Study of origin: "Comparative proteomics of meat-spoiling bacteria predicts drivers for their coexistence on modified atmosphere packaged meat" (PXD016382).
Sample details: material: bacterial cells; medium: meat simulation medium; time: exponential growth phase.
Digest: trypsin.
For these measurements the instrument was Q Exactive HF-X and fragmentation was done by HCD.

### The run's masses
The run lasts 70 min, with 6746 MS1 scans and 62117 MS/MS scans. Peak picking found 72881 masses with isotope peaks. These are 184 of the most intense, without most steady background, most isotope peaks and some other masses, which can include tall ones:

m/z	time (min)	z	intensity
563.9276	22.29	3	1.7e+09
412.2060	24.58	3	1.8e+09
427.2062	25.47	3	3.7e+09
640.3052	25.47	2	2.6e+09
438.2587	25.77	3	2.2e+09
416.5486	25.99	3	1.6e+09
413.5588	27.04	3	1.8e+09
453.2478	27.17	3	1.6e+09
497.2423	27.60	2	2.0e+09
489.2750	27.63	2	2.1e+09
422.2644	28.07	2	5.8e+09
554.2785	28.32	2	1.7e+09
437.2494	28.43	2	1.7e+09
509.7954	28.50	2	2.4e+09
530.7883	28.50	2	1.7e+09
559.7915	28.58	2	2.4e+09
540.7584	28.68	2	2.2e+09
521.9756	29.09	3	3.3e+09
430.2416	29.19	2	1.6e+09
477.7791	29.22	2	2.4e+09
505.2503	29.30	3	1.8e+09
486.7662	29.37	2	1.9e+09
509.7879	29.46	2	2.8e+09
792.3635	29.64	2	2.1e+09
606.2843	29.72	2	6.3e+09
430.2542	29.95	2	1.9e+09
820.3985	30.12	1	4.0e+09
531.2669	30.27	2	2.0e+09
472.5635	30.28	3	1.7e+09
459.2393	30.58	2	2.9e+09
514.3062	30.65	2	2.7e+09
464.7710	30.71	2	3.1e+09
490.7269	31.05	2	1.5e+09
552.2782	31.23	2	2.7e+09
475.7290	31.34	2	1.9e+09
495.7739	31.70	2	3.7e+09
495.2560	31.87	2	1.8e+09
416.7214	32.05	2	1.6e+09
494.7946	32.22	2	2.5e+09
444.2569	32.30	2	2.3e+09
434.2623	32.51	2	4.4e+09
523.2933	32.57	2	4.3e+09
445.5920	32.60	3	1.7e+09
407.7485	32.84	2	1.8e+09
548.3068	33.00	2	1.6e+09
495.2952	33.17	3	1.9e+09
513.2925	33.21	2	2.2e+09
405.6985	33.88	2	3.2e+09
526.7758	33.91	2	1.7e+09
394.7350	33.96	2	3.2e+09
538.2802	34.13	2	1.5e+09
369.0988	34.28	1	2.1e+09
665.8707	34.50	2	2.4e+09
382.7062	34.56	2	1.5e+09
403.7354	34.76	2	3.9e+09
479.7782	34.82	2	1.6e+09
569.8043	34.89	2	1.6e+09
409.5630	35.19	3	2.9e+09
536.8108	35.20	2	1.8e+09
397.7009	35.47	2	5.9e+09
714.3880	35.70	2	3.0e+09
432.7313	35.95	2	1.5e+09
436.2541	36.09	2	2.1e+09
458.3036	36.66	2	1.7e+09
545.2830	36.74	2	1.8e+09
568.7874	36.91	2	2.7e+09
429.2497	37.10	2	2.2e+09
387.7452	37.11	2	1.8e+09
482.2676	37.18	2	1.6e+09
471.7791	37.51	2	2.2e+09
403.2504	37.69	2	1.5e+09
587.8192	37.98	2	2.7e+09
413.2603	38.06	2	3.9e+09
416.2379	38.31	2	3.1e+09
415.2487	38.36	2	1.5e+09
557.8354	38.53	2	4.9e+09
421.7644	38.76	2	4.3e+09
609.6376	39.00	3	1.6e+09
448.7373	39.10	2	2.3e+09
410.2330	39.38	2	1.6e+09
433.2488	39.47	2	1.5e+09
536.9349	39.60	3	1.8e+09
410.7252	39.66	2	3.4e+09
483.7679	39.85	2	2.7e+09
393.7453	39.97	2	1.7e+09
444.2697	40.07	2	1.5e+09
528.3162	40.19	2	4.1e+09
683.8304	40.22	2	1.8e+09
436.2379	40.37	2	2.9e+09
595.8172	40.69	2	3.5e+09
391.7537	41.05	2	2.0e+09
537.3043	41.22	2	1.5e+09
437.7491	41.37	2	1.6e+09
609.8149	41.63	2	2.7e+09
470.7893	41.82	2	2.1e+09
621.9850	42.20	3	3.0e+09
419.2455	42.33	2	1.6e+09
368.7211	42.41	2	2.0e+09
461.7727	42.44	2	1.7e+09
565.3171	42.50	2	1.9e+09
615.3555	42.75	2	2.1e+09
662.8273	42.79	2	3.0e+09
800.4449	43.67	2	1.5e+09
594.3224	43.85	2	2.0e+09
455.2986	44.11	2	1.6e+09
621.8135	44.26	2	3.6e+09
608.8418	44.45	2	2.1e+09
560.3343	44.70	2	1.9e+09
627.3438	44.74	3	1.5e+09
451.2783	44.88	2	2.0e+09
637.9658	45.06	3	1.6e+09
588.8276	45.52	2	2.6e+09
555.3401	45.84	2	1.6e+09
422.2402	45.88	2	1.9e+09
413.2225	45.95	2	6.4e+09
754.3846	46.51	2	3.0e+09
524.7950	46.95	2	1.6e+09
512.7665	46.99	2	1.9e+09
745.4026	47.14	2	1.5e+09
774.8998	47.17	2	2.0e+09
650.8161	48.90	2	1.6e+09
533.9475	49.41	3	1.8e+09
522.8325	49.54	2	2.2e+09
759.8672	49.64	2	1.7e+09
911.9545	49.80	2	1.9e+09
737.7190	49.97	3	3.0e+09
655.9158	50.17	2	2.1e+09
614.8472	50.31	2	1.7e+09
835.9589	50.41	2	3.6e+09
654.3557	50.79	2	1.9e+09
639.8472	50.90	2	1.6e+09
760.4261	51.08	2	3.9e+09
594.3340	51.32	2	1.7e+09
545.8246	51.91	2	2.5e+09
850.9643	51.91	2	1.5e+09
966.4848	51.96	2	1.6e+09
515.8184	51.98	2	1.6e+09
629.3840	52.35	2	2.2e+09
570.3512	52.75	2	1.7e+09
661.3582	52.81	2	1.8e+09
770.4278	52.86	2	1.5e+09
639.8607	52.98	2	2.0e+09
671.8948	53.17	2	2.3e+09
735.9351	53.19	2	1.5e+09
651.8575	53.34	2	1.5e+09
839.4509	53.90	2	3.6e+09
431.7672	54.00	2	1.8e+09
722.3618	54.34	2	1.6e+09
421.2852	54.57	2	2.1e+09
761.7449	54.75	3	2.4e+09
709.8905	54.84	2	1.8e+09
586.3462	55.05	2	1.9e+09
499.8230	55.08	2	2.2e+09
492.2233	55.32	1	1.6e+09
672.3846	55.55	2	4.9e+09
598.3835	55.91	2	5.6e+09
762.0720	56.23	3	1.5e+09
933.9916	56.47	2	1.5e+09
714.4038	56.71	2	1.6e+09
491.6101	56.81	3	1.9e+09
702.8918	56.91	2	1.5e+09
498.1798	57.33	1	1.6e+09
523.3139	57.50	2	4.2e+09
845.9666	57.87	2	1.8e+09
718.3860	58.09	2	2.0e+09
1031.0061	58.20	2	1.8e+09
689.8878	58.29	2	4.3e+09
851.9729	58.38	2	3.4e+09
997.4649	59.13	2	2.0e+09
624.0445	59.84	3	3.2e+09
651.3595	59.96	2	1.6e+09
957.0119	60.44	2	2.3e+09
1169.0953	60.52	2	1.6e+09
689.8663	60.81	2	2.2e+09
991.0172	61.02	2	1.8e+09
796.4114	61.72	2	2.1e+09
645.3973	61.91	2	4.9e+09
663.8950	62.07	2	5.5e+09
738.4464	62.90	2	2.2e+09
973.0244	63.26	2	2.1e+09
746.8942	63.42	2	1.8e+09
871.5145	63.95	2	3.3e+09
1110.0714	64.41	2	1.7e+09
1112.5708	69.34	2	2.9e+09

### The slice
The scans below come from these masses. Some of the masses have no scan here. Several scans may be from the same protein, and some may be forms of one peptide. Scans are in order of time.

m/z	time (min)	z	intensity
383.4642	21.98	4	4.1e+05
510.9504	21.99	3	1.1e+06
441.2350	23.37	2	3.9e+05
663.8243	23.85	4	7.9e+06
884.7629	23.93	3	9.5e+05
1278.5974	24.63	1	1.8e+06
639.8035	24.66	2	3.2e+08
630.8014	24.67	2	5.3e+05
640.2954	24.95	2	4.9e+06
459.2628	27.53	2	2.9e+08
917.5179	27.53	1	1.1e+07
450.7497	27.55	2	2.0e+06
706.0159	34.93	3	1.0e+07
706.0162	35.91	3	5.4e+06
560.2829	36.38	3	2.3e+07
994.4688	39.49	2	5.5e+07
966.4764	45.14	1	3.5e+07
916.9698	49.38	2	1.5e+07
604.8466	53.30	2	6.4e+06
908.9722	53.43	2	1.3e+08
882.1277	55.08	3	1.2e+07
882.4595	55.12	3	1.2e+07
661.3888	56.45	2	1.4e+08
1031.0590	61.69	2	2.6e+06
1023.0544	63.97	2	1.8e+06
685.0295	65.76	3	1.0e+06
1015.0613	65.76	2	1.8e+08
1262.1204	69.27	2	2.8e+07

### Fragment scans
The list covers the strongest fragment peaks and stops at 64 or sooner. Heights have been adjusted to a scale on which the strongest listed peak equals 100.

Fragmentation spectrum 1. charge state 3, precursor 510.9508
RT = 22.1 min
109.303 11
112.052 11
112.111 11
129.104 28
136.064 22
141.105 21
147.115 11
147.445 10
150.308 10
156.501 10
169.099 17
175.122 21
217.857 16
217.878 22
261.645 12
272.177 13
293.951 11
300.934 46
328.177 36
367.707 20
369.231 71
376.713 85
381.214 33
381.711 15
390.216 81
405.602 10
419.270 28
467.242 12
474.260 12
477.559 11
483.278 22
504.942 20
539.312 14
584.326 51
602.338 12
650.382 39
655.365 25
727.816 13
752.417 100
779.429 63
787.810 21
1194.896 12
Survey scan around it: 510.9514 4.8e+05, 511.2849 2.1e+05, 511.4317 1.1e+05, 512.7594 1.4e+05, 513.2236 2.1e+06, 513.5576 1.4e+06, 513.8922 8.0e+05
ID: GGGRPPKEPATNPPR
Posterior probability: 0.99
Assignments:
mz,ion
752.417,y7
376.713,y7++
390.216,b8++
369.231,y3
779.429,b8
584.326,y5
650.382,b7
328.177,b4
381.214,b8-H2O++
655.365,y6
483.278,y4
141.105,PA-CO internal
175.122,y1
504.942,p-H2O+++
367.707,y7-H2O++
169.099,PA internal
381.711,b8-NH3++
272.177,y2
261.645,b6++
474.260,b10++
602.338,y11++

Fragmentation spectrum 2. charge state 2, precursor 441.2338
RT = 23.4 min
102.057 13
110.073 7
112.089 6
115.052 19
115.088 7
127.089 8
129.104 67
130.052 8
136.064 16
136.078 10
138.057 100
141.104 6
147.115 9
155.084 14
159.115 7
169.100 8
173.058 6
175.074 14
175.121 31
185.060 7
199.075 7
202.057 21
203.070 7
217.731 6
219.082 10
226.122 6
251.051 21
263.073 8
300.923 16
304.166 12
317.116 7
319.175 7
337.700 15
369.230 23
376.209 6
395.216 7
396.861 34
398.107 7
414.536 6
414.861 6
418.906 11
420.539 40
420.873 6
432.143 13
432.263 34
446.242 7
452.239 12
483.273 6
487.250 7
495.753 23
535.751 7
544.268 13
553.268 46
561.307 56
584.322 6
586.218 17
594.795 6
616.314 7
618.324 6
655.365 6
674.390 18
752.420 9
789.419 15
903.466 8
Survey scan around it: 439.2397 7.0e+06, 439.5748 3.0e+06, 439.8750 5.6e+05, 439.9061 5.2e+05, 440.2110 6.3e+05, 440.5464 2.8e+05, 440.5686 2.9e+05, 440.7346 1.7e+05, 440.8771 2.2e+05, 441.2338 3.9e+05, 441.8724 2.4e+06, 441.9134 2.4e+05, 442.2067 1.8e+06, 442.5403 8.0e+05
Against scan 1, the neutral mass is about 649.38 Da lighter. The peaks in common include scan 1's y1, y3, y4, y5, y6 and y7.
ID: EPATNPPR
Posterior probability: 0.90
Assignments:
mz,ion
175.121,y1
369.230,y3
102.057,a1
752.420,y7
319.175,y6-H2O++
584.322,y5
655.365,y6
112.089,imm. R-NH3
483.273,y4
Another precursor seems to contribute: AM[+15.9949]DSNDIEKER (3+, m/z 441.87): b2 219.082, y2 304.166, y3 432.263, y4 561.307, y5 674.390, y6 789.419, y7 903.466

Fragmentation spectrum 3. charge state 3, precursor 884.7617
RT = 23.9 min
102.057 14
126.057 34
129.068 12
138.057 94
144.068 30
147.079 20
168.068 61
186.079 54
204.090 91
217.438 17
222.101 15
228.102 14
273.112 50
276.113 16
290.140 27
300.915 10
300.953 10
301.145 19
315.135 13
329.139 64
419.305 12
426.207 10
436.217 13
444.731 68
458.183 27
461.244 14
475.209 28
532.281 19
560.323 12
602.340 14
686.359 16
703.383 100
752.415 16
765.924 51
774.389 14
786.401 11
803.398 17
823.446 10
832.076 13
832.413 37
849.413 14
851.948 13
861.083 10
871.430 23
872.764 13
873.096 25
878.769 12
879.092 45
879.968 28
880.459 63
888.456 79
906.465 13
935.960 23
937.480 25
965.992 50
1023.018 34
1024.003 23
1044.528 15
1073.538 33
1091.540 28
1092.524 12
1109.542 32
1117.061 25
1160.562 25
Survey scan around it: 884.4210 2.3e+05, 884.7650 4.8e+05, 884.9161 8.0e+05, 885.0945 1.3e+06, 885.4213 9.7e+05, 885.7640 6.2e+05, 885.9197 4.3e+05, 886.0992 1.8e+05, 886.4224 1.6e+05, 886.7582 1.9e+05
ID: ASSSSSTNGNGGN[+0.9840]GGGRPPKEPATNPPR
Posterior probability: 0.90
Assignments:
mz,ion
880.459,y18++
765.924,y15++
965.992,y20++
879.092,p-NH3+++
832.413,y26+++ iso1
1023.018,y21++
1073.538,y22++
1160.562,y24++
1117.061,y23++
937.480,y19++
752.415,y7
228.102,b3-H2O
102.057,imm. E
602.340,y11++
832.076,y26+++
851.948,y17++
315.135,b4-H2O
878.769,p-H2O+++
861.083,y27+++

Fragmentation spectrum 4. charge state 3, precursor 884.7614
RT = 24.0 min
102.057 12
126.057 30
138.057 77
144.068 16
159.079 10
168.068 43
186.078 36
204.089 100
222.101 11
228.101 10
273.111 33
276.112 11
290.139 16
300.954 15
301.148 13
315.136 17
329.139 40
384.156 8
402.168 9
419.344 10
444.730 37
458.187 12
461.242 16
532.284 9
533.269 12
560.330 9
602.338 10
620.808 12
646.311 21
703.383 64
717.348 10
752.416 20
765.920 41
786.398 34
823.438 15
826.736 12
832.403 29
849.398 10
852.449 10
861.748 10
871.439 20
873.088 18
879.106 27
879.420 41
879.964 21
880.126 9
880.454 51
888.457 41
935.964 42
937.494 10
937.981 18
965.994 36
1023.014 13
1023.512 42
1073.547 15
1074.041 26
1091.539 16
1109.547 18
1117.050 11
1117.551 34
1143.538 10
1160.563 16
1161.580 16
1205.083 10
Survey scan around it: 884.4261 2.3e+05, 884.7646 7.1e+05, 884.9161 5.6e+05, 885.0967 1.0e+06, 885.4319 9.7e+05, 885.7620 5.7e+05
The same precursor as scan 3 and at about the same time. Recurring here: scan 3's y15++, y18++, y19++, y20++, y21++, y22++, y23++ and y24++.
ID: ASSSSSTNGNGGN[+0.9840]GGGRPPKEPATNPPR
Posterior probability: 0.85
Assignments:
mz,ion
880.454,y18++
765.920,y15++
965.994,y20++
1074.041,y22++ iso1
752.416,y7
871.439,y18-H2O++
315.136,b4-H2O
1160.563,y24++
1073.547,y22++
823.438,y16++
1023.014,y21++
102.057,imm. E
1117.050,y23++
228.101,b3-H2O
602.338,y11++
159.079,b2
937.494,y19++
402.168,b5-H2O

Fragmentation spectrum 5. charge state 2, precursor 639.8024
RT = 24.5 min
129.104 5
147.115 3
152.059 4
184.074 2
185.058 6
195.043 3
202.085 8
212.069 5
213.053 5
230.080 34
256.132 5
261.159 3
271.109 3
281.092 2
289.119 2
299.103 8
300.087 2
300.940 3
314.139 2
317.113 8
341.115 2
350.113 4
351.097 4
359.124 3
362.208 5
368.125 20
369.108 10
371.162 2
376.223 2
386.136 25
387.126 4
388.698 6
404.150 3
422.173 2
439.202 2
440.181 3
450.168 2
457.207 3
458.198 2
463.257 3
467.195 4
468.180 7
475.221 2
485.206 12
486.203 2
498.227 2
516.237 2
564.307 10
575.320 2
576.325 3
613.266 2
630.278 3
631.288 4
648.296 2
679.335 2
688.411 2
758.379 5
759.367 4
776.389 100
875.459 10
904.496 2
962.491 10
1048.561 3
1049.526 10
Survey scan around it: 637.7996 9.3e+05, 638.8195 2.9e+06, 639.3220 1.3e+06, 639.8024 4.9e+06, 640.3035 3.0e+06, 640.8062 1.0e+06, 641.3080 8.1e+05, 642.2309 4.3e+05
ID: DNSSVPDTTTNK
Posterior probability: 0.99
Assignments:
mz,ion
776.389,y7
230.080,b2
386.136,b4-H2O
485.206,b5-H2O
962.491,y9
564.307,y5
875.459,y8
1049.526,y10
317.113,b3
299.103,b3-H2O
202.085,a2
388.698,y7++
362.208,y3
758.379,y7-H2O
212.069,b2-H2O
129.104,y1-H2O
213.053,b2-NH3
759.367,y7-NH3
631.288,p-NH3++
261.159,y2
463.257,y4
404.150,b4
147.115,y1
630.278,PDTTTN internal
679.335,y6
314.139,PDT internal
516.237,PDTTT internal
289.119,a3
300.087,b3-NH3

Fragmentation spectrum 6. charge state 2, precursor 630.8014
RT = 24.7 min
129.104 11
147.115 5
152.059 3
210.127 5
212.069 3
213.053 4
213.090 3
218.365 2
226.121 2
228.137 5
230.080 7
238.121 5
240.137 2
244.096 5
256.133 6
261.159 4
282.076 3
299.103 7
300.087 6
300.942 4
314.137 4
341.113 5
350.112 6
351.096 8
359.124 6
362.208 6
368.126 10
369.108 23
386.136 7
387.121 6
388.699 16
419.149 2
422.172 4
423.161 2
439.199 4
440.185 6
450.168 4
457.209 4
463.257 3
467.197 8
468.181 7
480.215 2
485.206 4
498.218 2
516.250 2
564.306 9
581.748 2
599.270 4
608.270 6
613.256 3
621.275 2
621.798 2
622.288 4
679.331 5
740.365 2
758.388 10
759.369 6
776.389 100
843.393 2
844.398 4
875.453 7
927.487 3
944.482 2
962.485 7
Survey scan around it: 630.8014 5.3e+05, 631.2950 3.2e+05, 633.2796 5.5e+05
Relative to scan 5, the neutral mass is about 18.00 Da lighter. Shared peaks include scan 5's y3, y4, y5, y6, y7, y7++, y8 and y9. Shifted by that mass: that scan's b3 to 299.103.
ID: DNS[-18.0106]SVPDTTTNK
Posterior probability: 0.65
Close rivals: DNSS[-18.0106]VPDTTTNK 0.20
Assignments, assuming the first:
mz,ion
776.389,y7
369.108,b4-NH3
388.699,y7++
129.104,y1-H2O
368.126,b4-H2O
564.306,y5
467.197,b5-H2O
962.485,y9
468.181,b5-NH3
299.103,b3
875.453,y8
230.080,b2
386.136,b4
256.133,S[-18.0106]SV internal
759.369,y7-NH3
362.208,y3
238.121,S[-18.0106]SV-H2O internal
679.331,y6
147.115,y1
485.206,b5
213.053,b2-NH3
314.137,PDT internal
261.159,y2
457.209,a5
622.288,p-NH3++
463.257,y4
213.090,PD internal
282.076,b3-NH3
212.069,b2-H2O
621.798,p-H2O++
944.482,y9-H2O

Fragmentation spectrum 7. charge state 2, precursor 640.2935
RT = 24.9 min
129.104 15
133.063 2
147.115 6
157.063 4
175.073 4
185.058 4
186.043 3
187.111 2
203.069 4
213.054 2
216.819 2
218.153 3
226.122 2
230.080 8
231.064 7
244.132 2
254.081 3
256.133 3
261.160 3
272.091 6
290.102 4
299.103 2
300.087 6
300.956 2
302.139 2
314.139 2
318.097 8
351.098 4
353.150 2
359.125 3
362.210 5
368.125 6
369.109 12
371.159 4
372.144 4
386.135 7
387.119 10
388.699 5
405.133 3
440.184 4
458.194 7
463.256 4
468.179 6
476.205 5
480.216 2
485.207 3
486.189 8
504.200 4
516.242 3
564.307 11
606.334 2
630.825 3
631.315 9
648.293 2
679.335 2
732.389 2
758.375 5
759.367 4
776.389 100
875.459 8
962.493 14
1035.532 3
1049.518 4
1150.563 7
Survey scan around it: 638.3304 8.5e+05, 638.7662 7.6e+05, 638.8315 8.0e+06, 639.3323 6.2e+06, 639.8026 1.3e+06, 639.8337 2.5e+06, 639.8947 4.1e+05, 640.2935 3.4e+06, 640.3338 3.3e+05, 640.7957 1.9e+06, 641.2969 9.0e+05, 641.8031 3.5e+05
Compared with scan 5, this peptide measures about 0.98 Da heavier. The peaks in common include scan 5's y4, y5, y6, y7, y7++, y8, y9 and y10. Shifted by that mass: that scan's b2 to 231.064, b3 to 318.097, b4 to 405.133.
ID: DN[+0.9840]SSVPDTTTNK
Posterior probability: 0.98
Assignments:
mz,ion
776.389,y7
129.104,y1-H2O
962.493,y9
564.307,y5
387.119,b4-H2O
318.097,b3
875.459,y8
486.189,b5-H2O
231.064,b2
300.087,b3-H2O
147.115,y1
362.210,y3
758.375,y7-H2O
388.699,y7++
476.205,a5
759.367,y7-NH3
157.063,SS-H2O internal
175.073,SS internal
463.256,y4
203.069,a2
1049.518,y10
290.102,a3
504.200,b5
261.160,y2
405.133,b4
679.335,y6
213.054,b2-H2O
244.132,y2-NH3
187.111,SV internal
314.139,PDT internal

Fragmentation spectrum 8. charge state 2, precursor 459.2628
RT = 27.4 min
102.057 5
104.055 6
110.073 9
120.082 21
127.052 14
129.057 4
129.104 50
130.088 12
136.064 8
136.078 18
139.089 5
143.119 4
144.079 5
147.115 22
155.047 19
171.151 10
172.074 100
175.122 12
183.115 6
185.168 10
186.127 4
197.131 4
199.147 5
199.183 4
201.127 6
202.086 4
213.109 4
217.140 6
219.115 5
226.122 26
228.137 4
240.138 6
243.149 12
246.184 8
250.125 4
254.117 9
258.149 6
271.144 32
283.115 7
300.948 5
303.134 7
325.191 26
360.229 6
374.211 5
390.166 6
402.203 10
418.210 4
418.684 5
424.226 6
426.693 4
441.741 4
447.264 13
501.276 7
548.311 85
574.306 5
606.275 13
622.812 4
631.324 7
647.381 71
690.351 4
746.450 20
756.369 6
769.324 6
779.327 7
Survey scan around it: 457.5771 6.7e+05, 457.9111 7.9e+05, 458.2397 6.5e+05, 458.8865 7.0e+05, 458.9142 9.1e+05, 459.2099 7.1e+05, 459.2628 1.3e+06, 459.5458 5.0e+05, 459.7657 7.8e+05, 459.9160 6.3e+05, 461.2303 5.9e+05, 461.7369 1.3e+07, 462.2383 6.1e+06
ID: GNVVTSNVK
Posterior probability: 0.99
Assignments:
mz,ion
172.074,b2
548.311,y5
647.381,y6
129.104,y1-H2O
271.144,b3
147.115,y1
746.450,y7
155.047,b2-NH3
447.264,y4
130.088,y1-NH3
243.149,a3
402.203,VTSN internal
171.151,VV-CO internal
254.117,b3-NH3
246.184,y2
303.134,TSN internal
201.127,VT internal
360.229,y3
183.115,VT-H2O internal
199.147,VV internal
144.079,a2
202.086,SN internal

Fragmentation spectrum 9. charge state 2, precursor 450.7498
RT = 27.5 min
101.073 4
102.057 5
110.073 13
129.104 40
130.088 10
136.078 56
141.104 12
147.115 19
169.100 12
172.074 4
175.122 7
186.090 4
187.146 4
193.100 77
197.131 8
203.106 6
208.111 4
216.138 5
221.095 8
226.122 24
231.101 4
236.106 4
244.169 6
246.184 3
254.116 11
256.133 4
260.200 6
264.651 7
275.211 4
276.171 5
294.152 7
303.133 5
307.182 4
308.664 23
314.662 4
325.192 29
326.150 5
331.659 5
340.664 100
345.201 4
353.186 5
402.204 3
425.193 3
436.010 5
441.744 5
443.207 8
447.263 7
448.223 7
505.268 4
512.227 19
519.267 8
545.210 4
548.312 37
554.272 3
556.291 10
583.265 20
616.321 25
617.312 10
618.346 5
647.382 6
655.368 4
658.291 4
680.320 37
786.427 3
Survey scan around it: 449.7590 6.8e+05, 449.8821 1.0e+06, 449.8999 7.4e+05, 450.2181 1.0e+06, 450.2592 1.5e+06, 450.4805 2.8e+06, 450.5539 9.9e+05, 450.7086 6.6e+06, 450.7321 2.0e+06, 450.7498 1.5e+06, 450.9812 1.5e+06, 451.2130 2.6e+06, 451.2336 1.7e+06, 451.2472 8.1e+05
Relative to scan 8, this peptide measures about 17.03 Da lighter. Shared peaks include scan 8's y1, y2, y4, y5 and y6. Moved by the same mass: that scan's b3 to 254.116.
ID: GN[-17.0265]VVTSNVK
Posterior probability: 0.55
Assignments:
mz,ion
129.104,y1-H2O
548.312,y5
325.192,a4
226.122,a3
147.115,y1
254.116,b3
130.088,y1-NH3
447.263,y4
647.382,y6
353.186,b4
441.744,p-H2O++
236.106,b3-H2O
246.184,y2

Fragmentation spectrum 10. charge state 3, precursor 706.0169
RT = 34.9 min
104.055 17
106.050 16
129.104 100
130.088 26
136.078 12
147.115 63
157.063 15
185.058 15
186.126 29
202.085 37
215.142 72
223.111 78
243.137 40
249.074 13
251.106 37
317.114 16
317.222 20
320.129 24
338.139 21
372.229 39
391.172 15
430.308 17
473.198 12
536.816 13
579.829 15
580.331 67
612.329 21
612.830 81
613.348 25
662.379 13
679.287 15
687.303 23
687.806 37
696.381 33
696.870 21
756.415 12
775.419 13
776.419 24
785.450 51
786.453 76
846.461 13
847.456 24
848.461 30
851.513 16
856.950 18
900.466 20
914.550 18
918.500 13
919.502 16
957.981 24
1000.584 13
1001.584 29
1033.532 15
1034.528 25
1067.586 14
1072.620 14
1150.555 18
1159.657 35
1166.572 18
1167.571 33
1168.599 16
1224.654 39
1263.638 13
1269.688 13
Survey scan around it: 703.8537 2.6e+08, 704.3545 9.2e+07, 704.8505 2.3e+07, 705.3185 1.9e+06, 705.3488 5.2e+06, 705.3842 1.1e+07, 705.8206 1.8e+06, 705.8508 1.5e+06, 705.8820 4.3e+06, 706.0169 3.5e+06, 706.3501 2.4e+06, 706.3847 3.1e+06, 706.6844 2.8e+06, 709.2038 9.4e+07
ID: SNDSSNLETTSEGSGVIYKK
Posterior probability: 0.90
Assignments:
mz,ion
129.104,y1-H2O
147.115,y1
202.085,b2
130.088,y1-NH3
957.981,y18++
900.466,y17++
856.950,y16++
851.513,y8
317.114,b3
185.058,b2-NH3
1067.586,y10
1269.688,y12
136.078,imm. Y
756.415,y14++

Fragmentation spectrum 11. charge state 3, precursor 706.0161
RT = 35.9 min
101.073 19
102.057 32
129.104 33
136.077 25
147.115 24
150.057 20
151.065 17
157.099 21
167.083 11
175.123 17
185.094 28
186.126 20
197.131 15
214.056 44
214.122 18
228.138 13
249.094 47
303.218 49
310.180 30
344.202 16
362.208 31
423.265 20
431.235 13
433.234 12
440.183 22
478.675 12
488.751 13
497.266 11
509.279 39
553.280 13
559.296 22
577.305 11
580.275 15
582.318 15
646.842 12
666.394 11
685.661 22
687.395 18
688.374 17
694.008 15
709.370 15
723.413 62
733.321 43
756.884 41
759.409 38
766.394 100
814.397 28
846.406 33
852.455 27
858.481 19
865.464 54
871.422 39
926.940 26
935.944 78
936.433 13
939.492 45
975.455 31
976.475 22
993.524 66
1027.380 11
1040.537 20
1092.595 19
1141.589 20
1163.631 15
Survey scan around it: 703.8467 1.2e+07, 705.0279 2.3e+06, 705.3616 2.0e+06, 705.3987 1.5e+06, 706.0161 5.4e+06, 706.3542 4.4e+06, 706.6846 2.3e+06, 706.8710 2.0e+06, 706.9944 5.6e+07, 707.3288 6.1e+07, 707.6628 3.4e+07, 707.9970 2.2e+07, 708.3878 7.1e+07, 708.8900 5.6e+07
ID: KSNDSSNLETTSEGSGVIYK
Posterior probability: 0.99
Assignments:
mz,ion
723.413,y7
939.492,y9
733.321,b7
129.104,y1-H2O
846.406,b8
102.057,imm. E
362.208,y7++
975.455,b9
310.180,y2
852.455,y8
136.077,imm. Y
147.115,y1
423.265,y3
1141.589,y11
1040.537,y10
580.275,b11-H2O++
666.394,y6

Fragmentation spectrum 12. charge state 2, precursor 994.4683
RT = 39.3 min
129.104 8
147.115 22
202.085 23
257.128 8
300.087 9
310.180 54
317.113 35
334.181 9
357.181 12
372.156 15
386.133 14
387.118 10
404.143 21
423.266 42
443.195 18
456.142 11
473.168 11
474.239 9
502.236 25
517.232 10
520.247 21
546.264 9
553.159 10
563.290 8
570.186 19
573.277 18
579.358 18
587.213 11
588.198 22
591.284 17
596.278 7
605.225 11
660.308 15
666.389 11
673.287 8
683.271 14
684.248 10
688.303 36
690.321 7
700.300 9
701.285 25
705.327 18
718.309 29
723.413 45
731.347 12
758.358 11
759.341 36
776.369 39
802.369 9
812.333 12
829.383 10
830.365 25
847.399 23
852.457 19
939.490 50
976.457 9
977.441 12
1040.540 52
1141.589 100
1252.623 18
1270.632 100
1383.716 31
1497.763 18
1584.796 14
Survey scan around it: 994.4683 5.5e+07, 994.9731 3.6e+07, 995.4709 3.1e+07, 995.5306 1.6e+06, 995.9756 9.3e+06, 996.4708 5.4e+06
Against scan 11, the neutral mass is about 128.10 Da lighter. The peaks in common include that scan's y2, y3, y6, y7, y8, y9, y10 and y11. Moved by the same mass: that scan's b7 to 605.225 (b6 here), b8 to 718.309 (b7 here).
ID: SNDSSNLETTSEGSGVIYK
Posterior probability: 0.99
Assignments:
mz,ion
1141.589,y11
1270.632,y12
310.180,y2
1040.540,y10
939.490,y9
723.413,y7
423.266,y3
317.113,b3
1383.716,y13
718.309,b7
701.285,b7-NH3
202.085,b2
588.198,b6-NH3
147.115,y1
404.143,b4
852.457,y8
1497.763,y14
579.358,y5
1252.623,y12-H2O
386.133,b4-H2O
1584.796,y15
357.181,NLE internal
473.168,b5-H2O
605.225,b6
587.213,b6-H2O
666.389,y6
387.118,b4-NH3
300.087,b3-NH3
700.300,b7-H2O
129.104,y1-H2O

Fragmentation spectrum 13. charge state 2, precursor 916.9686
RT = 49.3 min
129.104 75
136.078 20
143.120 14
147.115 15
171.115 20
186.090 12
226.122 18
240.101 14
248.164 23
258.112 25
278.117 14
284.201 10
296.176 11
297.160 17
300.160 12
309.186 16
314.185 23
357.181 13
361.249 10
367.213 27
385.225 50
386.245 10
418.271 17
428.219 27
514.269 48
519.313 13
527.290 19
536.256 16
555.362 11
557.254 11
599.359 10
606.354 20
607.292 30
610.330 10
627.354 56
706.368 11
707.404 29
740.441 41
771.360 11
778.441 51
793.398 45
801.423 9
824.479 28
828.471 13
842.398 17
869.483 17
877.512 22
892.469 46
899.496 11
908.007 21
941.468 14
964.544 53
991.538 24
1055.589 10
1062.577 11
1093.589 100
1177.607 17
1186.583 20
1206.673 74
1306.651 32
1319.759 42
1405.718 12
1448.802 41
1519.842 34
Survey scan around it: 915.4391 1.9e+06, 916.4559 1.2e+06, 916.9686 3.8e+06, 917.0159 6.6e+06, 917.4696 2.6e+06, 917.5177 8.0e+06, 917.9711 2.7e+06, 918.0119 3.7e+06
ID: AVEQVEDAVVSVANM[+15.9949]QK
Posterior probability: 0.99
Assignments:
mz,ion
129.104,y1-H2O
892.469,y8
793.398,y7
1306.651,y12
607.292,y5
428.219,b4
991.538,y9
171.115,b2
527.290,b5
1177.607,y11
842.398,b8
536.256,y4
147.115,y1
941.468,b9
143.120,a2
357.181,VEQ internal
828.471,y8-CH4SO
300.160,b3
1405.718,y13
1062.577,y10
706.368,y6
771.360,b7
Another precursor seems to contribute: ANKAELIESVATSTGLTK (2+, m/z 917.02): b2 186.090, y2 248.164, b3 314.185, y3 361.249, b4 385.225, y4 418.271, b5 514.269, y6 606.354, b6 627.354, y7 707.404, b7 740.441, y8 778.441, b8 869.483, y9 877.512, y10 964.544, b10 1055.589, y11 1093.589, y12 1206.673, y13 1319.759, y14 1448.802, y15 1519.842

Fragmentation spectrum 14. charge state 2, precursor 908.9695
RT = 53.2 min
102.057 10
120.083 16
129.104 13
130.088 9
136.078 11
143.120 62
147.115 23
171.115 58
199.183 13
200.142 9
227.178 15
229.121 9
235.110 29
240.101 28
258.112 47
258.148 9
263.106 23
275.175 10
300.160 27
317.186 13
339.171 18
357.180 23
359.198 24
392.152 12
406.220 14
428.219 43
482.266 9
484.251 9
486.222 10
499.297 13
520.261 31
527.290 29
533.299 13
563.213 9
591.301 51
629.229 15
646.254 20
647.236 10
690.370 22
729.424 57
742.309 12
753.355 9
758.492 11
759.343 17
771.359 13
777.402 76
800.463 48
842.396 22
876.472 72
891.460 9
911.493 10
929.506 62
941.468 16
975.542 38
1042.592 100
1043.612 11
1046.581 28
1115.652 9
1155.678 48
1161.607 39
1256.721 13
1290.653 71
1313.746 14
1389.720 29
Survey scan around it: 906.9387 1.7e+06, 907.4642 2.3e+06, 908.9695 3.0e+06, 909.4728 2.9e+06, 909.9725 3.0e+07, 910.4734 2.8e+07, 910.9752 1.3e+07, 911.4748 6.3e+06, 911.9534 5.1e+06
Relative to scan 13, this peptide measures about 16.00 Da lighter. Recurring here: that scan's b2, b3, b4, b5, b7, b8, b9 and y1. Moved by the same mass: scan 13's y4 to 520.261, y5 to 591.301, y6 to 690.370, y7 to 777.402, y8 to 876.472.
ID: AVEQVEDAVVSVANMQK
Posterior probability: 0.99
Assignments:
mz,ion
777.402,y7
876.472,y8
1290.653,y12
143.120,a2
171.115,b2
591.301,y5
258.112,EQ internal
428.219,b4
1161.607,y11
975.542,y9
520.261,y4
527.290,b5
1389.720,y13
1046.581,y10
240.101,EQ-H2O internal
300.160,b3
357.180,VEQ internal
147.115,y1
690.370,y6
842.396,b8
339.171,VEQ-H2O internal
941.468,b9
406.220,y3
499.297,a5
771.359,b7
129.104,y1-H2O
102.057,imm. E
275.175,y2
486.222,EQVE internal
258.148,y2-NH3
130.088,y1-NH3
229.121,VE internal
753.355,b7-H2O

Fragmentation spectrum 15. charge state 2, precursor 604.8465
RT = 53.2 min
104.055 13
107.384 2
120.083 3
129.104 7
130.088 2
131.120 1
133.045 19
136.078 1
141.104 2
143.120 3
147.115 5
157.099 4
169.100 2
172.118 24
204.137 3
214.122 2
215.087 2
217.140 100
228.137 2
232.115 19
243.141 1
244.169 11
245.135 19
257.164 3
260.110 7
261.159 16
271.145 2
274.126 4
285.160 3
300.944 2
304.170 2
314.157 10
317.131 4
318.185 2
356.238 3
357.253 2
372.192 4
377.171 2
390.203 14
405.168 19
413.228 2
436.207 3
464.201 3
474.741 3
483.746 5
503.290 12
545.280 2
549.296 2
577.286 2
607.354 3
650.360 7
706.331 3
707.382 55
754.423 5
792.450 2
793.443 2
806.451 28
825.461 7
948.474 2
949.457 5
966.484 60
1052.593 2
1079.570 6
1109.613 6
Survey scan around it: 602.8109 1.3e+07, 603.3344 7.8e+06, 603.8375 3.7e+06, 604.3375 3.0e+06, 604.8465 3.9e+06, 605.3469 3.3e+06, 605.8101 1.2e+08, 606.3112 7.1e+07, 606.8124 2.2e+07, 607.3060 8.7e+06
ID: VGGGLAFSYLPK
Posterior probability: 0.90
Assignments:
mz,ion
503.290,y4-NH3
244.169,y2
825.461,y7
129.104,a2
1109.613,y11
147.115,y1
754.423,y6
157.099,b2
120.083,imm. F
607.354,y5
1052.593,y10
271.145,b4
357.253,y3
130.088,y1-NH3
214.122,b3
136.078,imm. Y

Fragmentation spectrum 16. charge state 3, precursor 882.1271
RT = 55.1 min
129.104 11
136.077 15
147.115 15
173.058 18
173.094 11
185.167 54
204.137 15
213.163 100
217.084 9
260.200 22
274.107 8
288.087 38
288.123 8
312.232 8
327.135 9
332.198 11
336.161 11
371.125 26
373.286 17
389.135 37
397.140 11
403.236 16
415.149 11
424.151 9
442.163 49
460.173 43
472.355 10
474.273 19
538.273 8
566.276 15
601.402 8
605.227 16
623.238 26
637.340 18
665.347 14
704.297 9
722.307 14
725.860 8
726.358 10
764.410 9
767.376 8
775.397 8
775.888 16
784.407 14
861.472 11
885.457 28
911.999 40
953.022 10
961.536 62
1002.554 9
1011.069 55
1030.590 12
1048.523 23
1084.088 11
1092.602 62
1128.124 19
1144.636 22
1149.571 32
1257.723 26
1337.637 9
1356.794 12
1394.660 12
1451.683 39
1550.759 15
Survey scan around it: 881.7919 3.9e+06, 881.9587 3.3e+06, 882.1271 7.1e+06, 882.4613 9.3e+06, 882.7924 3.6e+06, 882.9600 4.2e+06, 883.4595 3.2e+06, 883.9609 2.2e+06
ID: DGDTAYVVTNNHVINGSDAVEVILK picked at isotope +1
Posterior probability: 0.99
Assignments:
mz,ion
213.163,VI internal
1092.602,y20++
961.536,y18++
1011.069,y19++
185.167,VI-CO internal
442.163,b5-H2O
460.173,b5
911.999,y17++
288.087,b3
389.135,b4
623.238,b6
1257.723,y12
371.125,b4-H2O
1144.636,y11
260.200,y2
1128.124,y21++
173.058,b2
373.286,y3
605.227,b6-H2O
136.077,imm. Y
147.115,y1
722.307,b7
1356.794,y13
1030.590,y10
129.104,y1-H2O
336.161,TAY internal
173.094,TA internal
1084.088,y20-NH3++
861.472,y16++
472.355,y4
953.022,y18-NH3++
217.084,DT internal
1002.554,y19-NH3++
704.297,b7-H2O
601.402,y5
288.123,DTA internal
274.107,GDT internal

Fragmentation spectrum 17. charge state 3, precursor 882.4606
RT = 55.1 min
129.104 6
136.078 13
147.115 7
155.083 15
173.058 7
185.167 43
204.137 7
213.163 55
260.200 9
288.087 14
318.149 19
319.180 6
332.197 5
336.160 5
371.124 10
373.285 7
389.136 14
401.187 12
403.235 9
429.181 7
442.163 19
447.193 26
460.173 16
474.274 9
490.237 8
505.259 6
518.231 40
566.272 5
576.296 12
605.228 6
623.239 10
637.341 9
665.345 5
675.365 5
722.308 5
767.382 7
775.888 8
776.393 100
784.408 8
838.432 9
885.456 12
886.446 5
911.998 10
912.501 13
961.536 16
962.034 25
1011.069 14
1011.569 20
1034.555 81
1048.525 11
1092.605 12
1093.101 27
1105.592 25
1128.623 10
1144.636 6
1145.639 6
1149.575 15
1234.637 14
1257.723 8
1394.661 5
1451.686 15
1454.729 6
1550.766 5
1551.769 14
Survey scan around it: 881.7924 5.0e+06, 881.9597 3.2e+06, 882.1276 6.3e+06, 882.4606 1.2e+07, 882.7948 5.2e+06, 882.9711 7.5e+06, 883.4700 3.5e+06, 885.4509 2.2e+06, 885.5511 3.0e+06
ID: DGDTAYVVTNNHVINGSDAVEVILK picked at isotope +2
Posterior probability: 0.95
Assignments:
mz,ion
1093.101,y20++ iso1
962.034,y18++ iso1
1011.569,y19++ iso1
442.163,b5-H2O
318.149,TAY-H2O internal
460.173,b5
961.536,y18++
288.087,b3
389.136,b4
1011.069,y19++
912.501,y17++ iso1
136.078,imm. Y
1092.605,y20++
371.124,b4-H2O
911.998,y17++
623.239,b6
260.200,y2
1257.723,y12
147.115,y1
173.058,b2
373.285,y3
1145.639,y11 iso1
1144.636,y11
605.228,b6-H2O
129.104,y1-H2O
722.308,b7
336.160,TAY internal

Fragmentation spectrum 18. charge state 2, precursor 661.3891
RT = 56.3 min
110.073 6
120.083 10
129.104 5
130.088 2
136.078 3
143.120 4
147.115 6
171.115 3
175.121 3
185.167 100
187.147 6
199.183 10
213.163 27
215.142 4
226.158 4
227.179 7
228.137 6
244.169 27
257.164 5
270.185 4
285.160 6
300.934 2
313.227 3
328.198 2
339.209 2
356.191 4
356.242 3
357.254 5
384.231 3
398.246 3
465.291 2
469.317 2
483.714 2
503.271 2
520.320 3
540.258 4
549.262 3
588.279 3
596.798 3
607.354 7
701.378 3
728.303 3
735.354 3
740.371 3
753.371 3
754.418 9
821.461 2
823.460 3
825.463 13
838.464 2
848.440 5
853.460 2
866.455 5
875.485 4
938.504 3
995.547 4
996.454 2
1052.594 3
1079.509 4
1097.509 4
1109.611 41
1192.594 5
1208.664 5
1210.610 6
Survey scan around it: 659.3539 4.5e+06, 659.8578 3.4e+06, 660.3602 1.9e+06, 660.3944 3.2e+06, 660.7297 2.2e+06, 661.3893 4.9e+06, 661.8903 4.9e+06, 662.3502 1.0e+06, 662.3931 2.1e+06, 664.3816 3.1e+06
Against scan 15, this peptide measures about 113.09 Da heavier. Recurring here: scan 15's y1, y2, y3, y5, y6, y7, y10 and y11. Shifted by that mass: scan 15's b2 to 270.185 (b3 here), b4 to 384.231 (b5 here).
ID: LVGGGLAFSYLPK
Posterior probability: 0.99
Assignments:
mz,ion
185.167,a2
1109.611,y11
244.169,y2
213.163,b2
825.463,y7
120.083,imm. F
754.418,y6
607.354,y5
285.160,GGGL internal
228.137,GGL internal
147.115,y1
357.254,y3
129.104,y1-H2O
270.185,b3
226.158,y2-H2O
143.120,GL-CO internal
136.078,imm. Y
1052.594,y10
520.320,y4
171.115,GL internal
384.231,b5
130.088,y1-NH3

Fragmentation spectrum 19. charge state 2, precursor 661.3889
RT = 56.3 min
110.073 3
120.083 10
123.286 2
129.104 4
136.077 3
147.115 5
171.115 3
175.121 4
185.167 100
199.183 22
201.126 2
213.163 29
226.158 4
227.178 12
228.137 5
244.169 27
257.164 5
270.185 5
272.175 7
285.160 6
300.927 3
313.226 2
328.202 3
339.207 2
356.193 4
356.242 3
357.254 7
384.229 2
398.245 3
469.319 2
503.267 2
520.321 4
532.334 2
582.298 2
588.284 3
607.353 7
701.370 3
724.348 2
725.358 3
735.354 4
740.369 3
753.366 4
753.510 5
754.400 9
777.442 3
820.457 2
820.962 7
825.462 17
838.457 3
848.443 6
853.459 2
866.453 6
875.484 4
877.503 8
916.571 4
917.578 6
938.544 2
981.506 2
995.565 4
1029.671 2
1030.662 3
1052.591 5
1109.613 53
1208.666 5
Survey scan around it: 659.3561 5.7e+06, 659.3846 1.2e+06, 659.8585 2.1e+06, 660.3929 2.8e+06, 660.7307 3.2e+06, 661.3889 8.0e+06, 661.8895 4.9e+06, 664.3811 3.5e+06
The same precursor as scan 18 and at about the same time. Shared peaks include that scan's y1, y2, y3, y4, y5, y7, y10 and y11.
ID: LVGGGLAFSYLPK
Posterior probability: 0.99
Assignments:
mz,ion
185.167,a2
1109.613,y11
213.163,b2
244.169,y2
825.462,y7
120.083,imm. F
607.353,y5
357.254,y3
285.160,GGGL internal
228.137,GGL internal
1052.591,y10
147.115,y1
270.185,b3
129.104,y1-H2O
995.565,y9
520.321,y4
226.158,y2-H2O
171.115,GL internal
136.077,imm. Y
384.229,b5
938.544,y8

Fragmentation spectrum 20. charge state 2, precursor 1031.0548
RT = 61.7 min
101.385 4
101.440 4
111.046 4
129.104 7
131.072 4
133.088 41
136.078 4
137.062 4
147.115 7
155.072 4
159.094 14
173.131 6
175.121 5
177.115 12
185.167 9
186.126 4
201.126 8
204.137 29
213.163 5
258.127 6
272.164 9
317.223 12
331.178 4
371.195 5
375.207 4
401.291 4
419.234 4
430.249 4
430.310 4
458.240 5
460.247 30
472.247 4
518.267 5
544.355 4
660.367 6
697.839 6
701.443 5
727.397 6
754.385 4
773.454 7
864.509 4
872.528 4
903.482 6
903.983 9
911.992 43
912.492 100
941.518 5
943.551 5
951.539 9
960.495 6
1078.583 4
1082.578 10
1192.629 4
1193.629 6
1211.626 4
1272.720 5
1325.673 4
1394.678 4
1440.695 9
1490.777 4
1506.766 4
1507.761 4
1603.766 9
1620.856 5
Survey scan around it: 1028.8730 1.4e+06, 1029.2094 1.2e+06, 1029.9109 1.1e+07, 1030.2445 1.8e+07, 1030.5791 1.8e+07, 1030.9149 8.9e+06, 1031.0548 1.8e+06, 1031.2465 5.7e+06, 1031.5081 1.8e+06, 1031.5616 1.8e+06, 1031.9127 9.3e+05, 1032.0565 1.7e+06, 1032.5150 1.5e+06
ID: VIGSDVW[+31.9898]TDLAVLSIPSEK
Posterior probability: 0.75
Assignments:
mz,ion
460.247,y4
159.094,imm. W
185.167,a2
129.104,y1-H2O
147.115,y1
773.454,y7
660.367,y6
213.163,b2
943.551,y9
1272.720,y12
472.247,b5
872.528,y8

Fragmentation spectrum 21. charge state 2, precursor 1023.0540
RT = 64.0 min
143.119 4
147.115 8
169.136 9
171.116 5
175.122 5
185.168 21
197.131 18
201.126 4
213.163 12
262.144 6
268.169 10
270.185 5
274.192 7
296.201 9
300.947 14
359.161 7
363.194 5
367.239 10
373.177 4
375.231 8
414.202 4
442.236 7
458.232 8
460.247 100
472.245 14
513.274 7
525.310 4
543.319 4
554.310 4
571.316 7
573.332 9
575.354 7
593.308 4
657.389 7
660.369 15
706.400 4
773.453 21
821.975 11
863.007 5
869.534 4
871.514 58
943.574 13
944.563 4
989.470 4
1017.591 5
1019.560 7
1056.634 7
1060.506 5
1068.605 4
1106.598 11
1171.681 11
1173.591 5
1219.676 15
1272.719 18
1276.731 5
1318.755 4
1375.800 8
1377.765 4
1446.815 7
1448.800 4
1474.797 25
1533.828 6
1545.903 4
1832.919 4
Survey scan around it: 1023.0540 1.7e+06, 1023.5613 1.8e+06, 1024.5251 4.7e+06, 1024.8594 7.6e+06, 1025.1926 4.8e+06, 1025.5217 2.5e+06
ID: VIGSDVW[+15.9949]TDLAVLSIPSEK
Posterior probability: 0.90
Assignments:
mz,ion
460.247,y4
1474.797,y13
773.453,y7
185.168,a2
1272.719,y12
660.369,y6
472.245,b5
213.163,b2
1171.681,y11
573.332,y5
147.115,y1
571.316,b6
359.161,GSDV internal
442.236,y4-H2O
1056.634,y10
171.116,IG internal
270.185,b3
363.194,y3
1173.591,b11
543.319,a6
373.177,IGSD internal
989.470,b9
143.119,IG-CO internal
201.126,LS internal

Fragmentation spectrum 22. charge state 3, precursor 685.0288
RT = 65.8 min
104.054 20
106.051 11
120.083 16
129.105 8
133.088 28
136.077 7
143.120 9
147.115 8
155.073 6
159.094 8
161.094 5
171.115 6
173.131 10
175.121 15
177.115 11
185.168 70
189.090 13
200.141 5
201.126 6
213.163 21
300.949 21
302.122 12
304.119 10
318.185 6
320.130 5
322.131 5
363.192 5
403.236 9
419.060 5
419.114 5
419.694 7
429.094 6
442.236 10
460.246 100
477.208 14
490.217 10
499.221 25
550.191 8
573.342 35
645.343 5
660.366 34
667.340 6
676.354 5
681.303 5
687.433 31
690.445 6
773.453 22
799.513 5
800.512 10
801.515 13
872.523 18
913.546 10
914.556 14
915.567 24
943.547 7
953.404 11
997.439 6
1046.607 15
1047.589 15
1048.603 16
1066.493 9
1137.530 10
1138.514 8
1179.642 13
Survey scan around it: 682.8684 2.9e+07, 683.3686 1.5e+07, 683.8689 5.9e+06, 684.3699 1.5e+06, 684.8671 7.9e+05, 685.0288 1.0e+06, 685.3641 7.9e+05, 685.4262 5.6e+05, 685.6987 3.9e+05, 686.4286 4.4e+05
Compared with scan 21, the neutral mass is about 7.97 Da heavier. The peaks in common include scan 21's b2, y1, y3, y4, y6 and y7. Moved by the same mass: that scan's b9 to 997.439.
ID: VIGSDVWTDLAVLSIPSEK plus an aluminium ion in place of three protons (+23.958 Da), site not determined
Posterior probability: 0.90
Assignments:
mz,ion
460.246,y4
185.168,a2
660.366,y6
773.453,y7
213.163,b2
872.523,y8
442.236,y4-H2O
129.105,y1-H2O
159.094,imm. W
147.115,y1
997.439,b9
363.192,y3

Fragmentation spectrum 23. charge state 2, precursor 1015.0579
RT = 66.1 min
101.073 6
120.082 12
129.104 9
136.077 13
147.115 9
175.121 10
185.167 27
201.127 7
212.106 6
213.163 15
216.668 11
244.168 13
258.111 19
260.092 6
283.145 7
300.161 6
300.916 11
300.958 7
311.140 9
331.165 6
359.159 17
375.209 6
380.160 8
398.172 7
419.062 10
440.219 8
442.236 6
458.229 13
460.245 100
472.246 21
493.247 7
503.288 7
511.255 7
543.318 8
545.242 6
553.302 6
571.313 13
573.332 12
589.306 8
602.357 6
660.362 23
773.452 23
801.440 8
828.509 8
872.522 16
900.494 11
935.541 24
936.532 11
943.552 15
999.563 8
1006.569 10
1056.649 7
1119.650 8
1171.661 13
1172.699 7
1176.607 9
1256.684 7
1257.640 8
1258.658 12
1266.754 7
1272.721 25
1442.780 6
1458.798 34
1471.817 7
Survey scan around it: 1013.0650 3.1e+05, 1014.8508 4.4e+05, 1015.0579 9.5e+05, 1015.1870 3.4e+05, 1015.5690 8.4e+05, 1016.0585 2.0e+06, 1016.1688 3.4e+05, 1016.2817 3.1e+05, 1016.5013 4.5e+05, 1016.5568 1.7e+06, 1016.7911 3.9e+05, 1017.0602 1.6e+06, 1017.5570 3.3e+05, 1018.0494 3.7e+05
Relative to scan 21, the neutral mass is about 15.99 Da lighter. Shared peaks include scan 21's y1, y4, y5, y6, y7, y10, y11 and y12. Moved by the same mass: scan 21's y13 to 1458.798.
ID: VIGSDVWTDLAVLSIPSEK
Posterior probability: 0.99
Assignments:
mz,ion
460.245,y4
1458.798,y13
185.167,a2
1272.721,y12
660.362,y6
773.452,y7
472.246,b5
359.159,GSDV internal
872.522,y8
943.552,y9
213.163,b2
1171.661,y11
571.313,b6
573.332,y5
129.104,y1-H2O
147.115,y1
543.318,a6
1056.649,y10
201.127,LS internal
1256.684,b12
553.302,b6-H2O
260.092,GSD internal
442.236,y4-H2O
300.161,DLA internal
Another precursor seems to contribute: EAGASLYSLQEMYQGFFLAPHVVGEAVK (3+, m/z 1014.52): b3 258.111, y5 503.288, y6 602.357, y9 935.541

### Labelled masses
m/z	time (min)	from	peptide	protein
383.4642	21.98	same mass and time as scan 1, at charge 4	GGGRPPKEPATNPPR	Serine protease (A0A2R8A4C0)
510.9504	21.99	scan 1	GGGRPPKEPATNPPR	Serine protease (A0A2R8A4C0)
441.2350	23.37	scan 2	EPATNPPR	Serine protease (A0A2R8A4C0)
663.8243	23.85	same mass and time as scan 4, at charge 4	ASSSSSTNGNGGN[+0.9840]GGGRPPKEPATNPPR	Serine protease (A0A2R8A4C0)
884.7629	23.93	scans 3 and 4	ASSSSSTNGNGGN[+0.9840]GGGRPPKEPATNPPR	Serine protease (A0A2R8A4C0)
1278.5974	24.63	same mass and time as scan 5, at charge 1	DNSSVPDTTTNK	Serine protease (A0A2R8A4C0)
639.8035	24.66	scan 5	DNSSVPDTTTNK	Serine protease (A0A2R8A4C0)
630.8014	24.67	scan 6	DNS[-18.0106]SVPDTTTNK (site uncertain)	Serine protease (A0A2R8A4C0)
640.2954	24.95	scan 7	DN[+0.9840]SSVPDTTTNK	Serine protease (A0A2R8A4C0)
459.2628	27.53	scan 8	GNVVTSNVK	Serine protease (A0A2R8A4C0)
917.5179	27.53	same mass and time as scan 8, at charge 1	GNVVTSNVK	Serine protease (A0A2R8A4C0)
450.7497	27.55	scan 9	GN[-17.0265]VVTSNVK (uncertain)	Serine protease (A0A2R8A4C0), if the peptide is right
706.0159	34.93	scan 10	SNDSSNLETTSEGSGVIYKK	Serine protease (A0A2R8A4C0)
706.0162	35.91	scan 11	KSNDSSNLETTSEGSGVIYK	Serine protease (A0A2R8A4C0)
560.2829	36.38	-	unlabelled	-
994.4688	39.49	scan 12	SNDSSNLETTSEGSGVIYK	Serine protease (A0A2R8A4C0)
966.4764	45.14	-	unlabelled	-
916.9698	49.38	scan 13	AVEQVEDAVVSVANM[+15.9949]QK	Serine protease (A0A2R8A4C0)
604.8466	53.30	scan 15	VGGGLAFSYLPK	Serine protease (A0A2R8A4C0)
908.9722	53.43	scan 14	AVEQVEDAVVSVANMQK	Serine protease (A0A2R8A4C0)
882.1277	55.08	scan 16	DGDTAYVVTNNHVINGSDAVEVILK picked at isotope +1	Serine protease (A0A2R8A4C0)
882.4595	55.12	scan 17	DGDTAYVVTNNHVINGSDAVEVILK picked at isotope +2	Serine protease (A0A2R8A4C0)
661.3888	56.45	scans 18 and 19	LVGGGLAFSYLPK	Serine protease (A0A2R8A4C0)
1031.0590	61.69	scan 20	VIGSDVW[+31.9898]TDLAVLSIPSEK (uncertain)	Serine protease (A0A2R8A4C0), if the peptide is right
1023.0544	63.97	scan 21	VIGSDVW[+15.9949]TDLAVLSIPSEK	Serine protease (A0A2R8A4C0)
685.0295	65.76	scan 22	VIGSDVWTDLAVLSIPSEK, carrying an aluminium ion in place of three protons (+23.958 Da) at an undetermined site	Serine protease (A0A2R8A4C0)
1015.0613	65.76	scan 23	VIGSDVWTDLAVLSIPSEK	Serine protease (A0A2R8A4C0)
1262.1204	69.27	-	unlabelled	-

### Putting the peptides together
- Scans 1, 2, 3, 4, 5, 6, 7, 8, 10, 11, 12, 13, 14, 15, 16, 17, 18, 19, 21, 22 and 23: 13 peptides of Serine protease (CKN69_02795, A0A2R8A4C0). These scans cover residues 53-80, 102-135, 145-161, 176-221 and 230-248 of its 477 residues. Scans 9 and 20 may belong here too.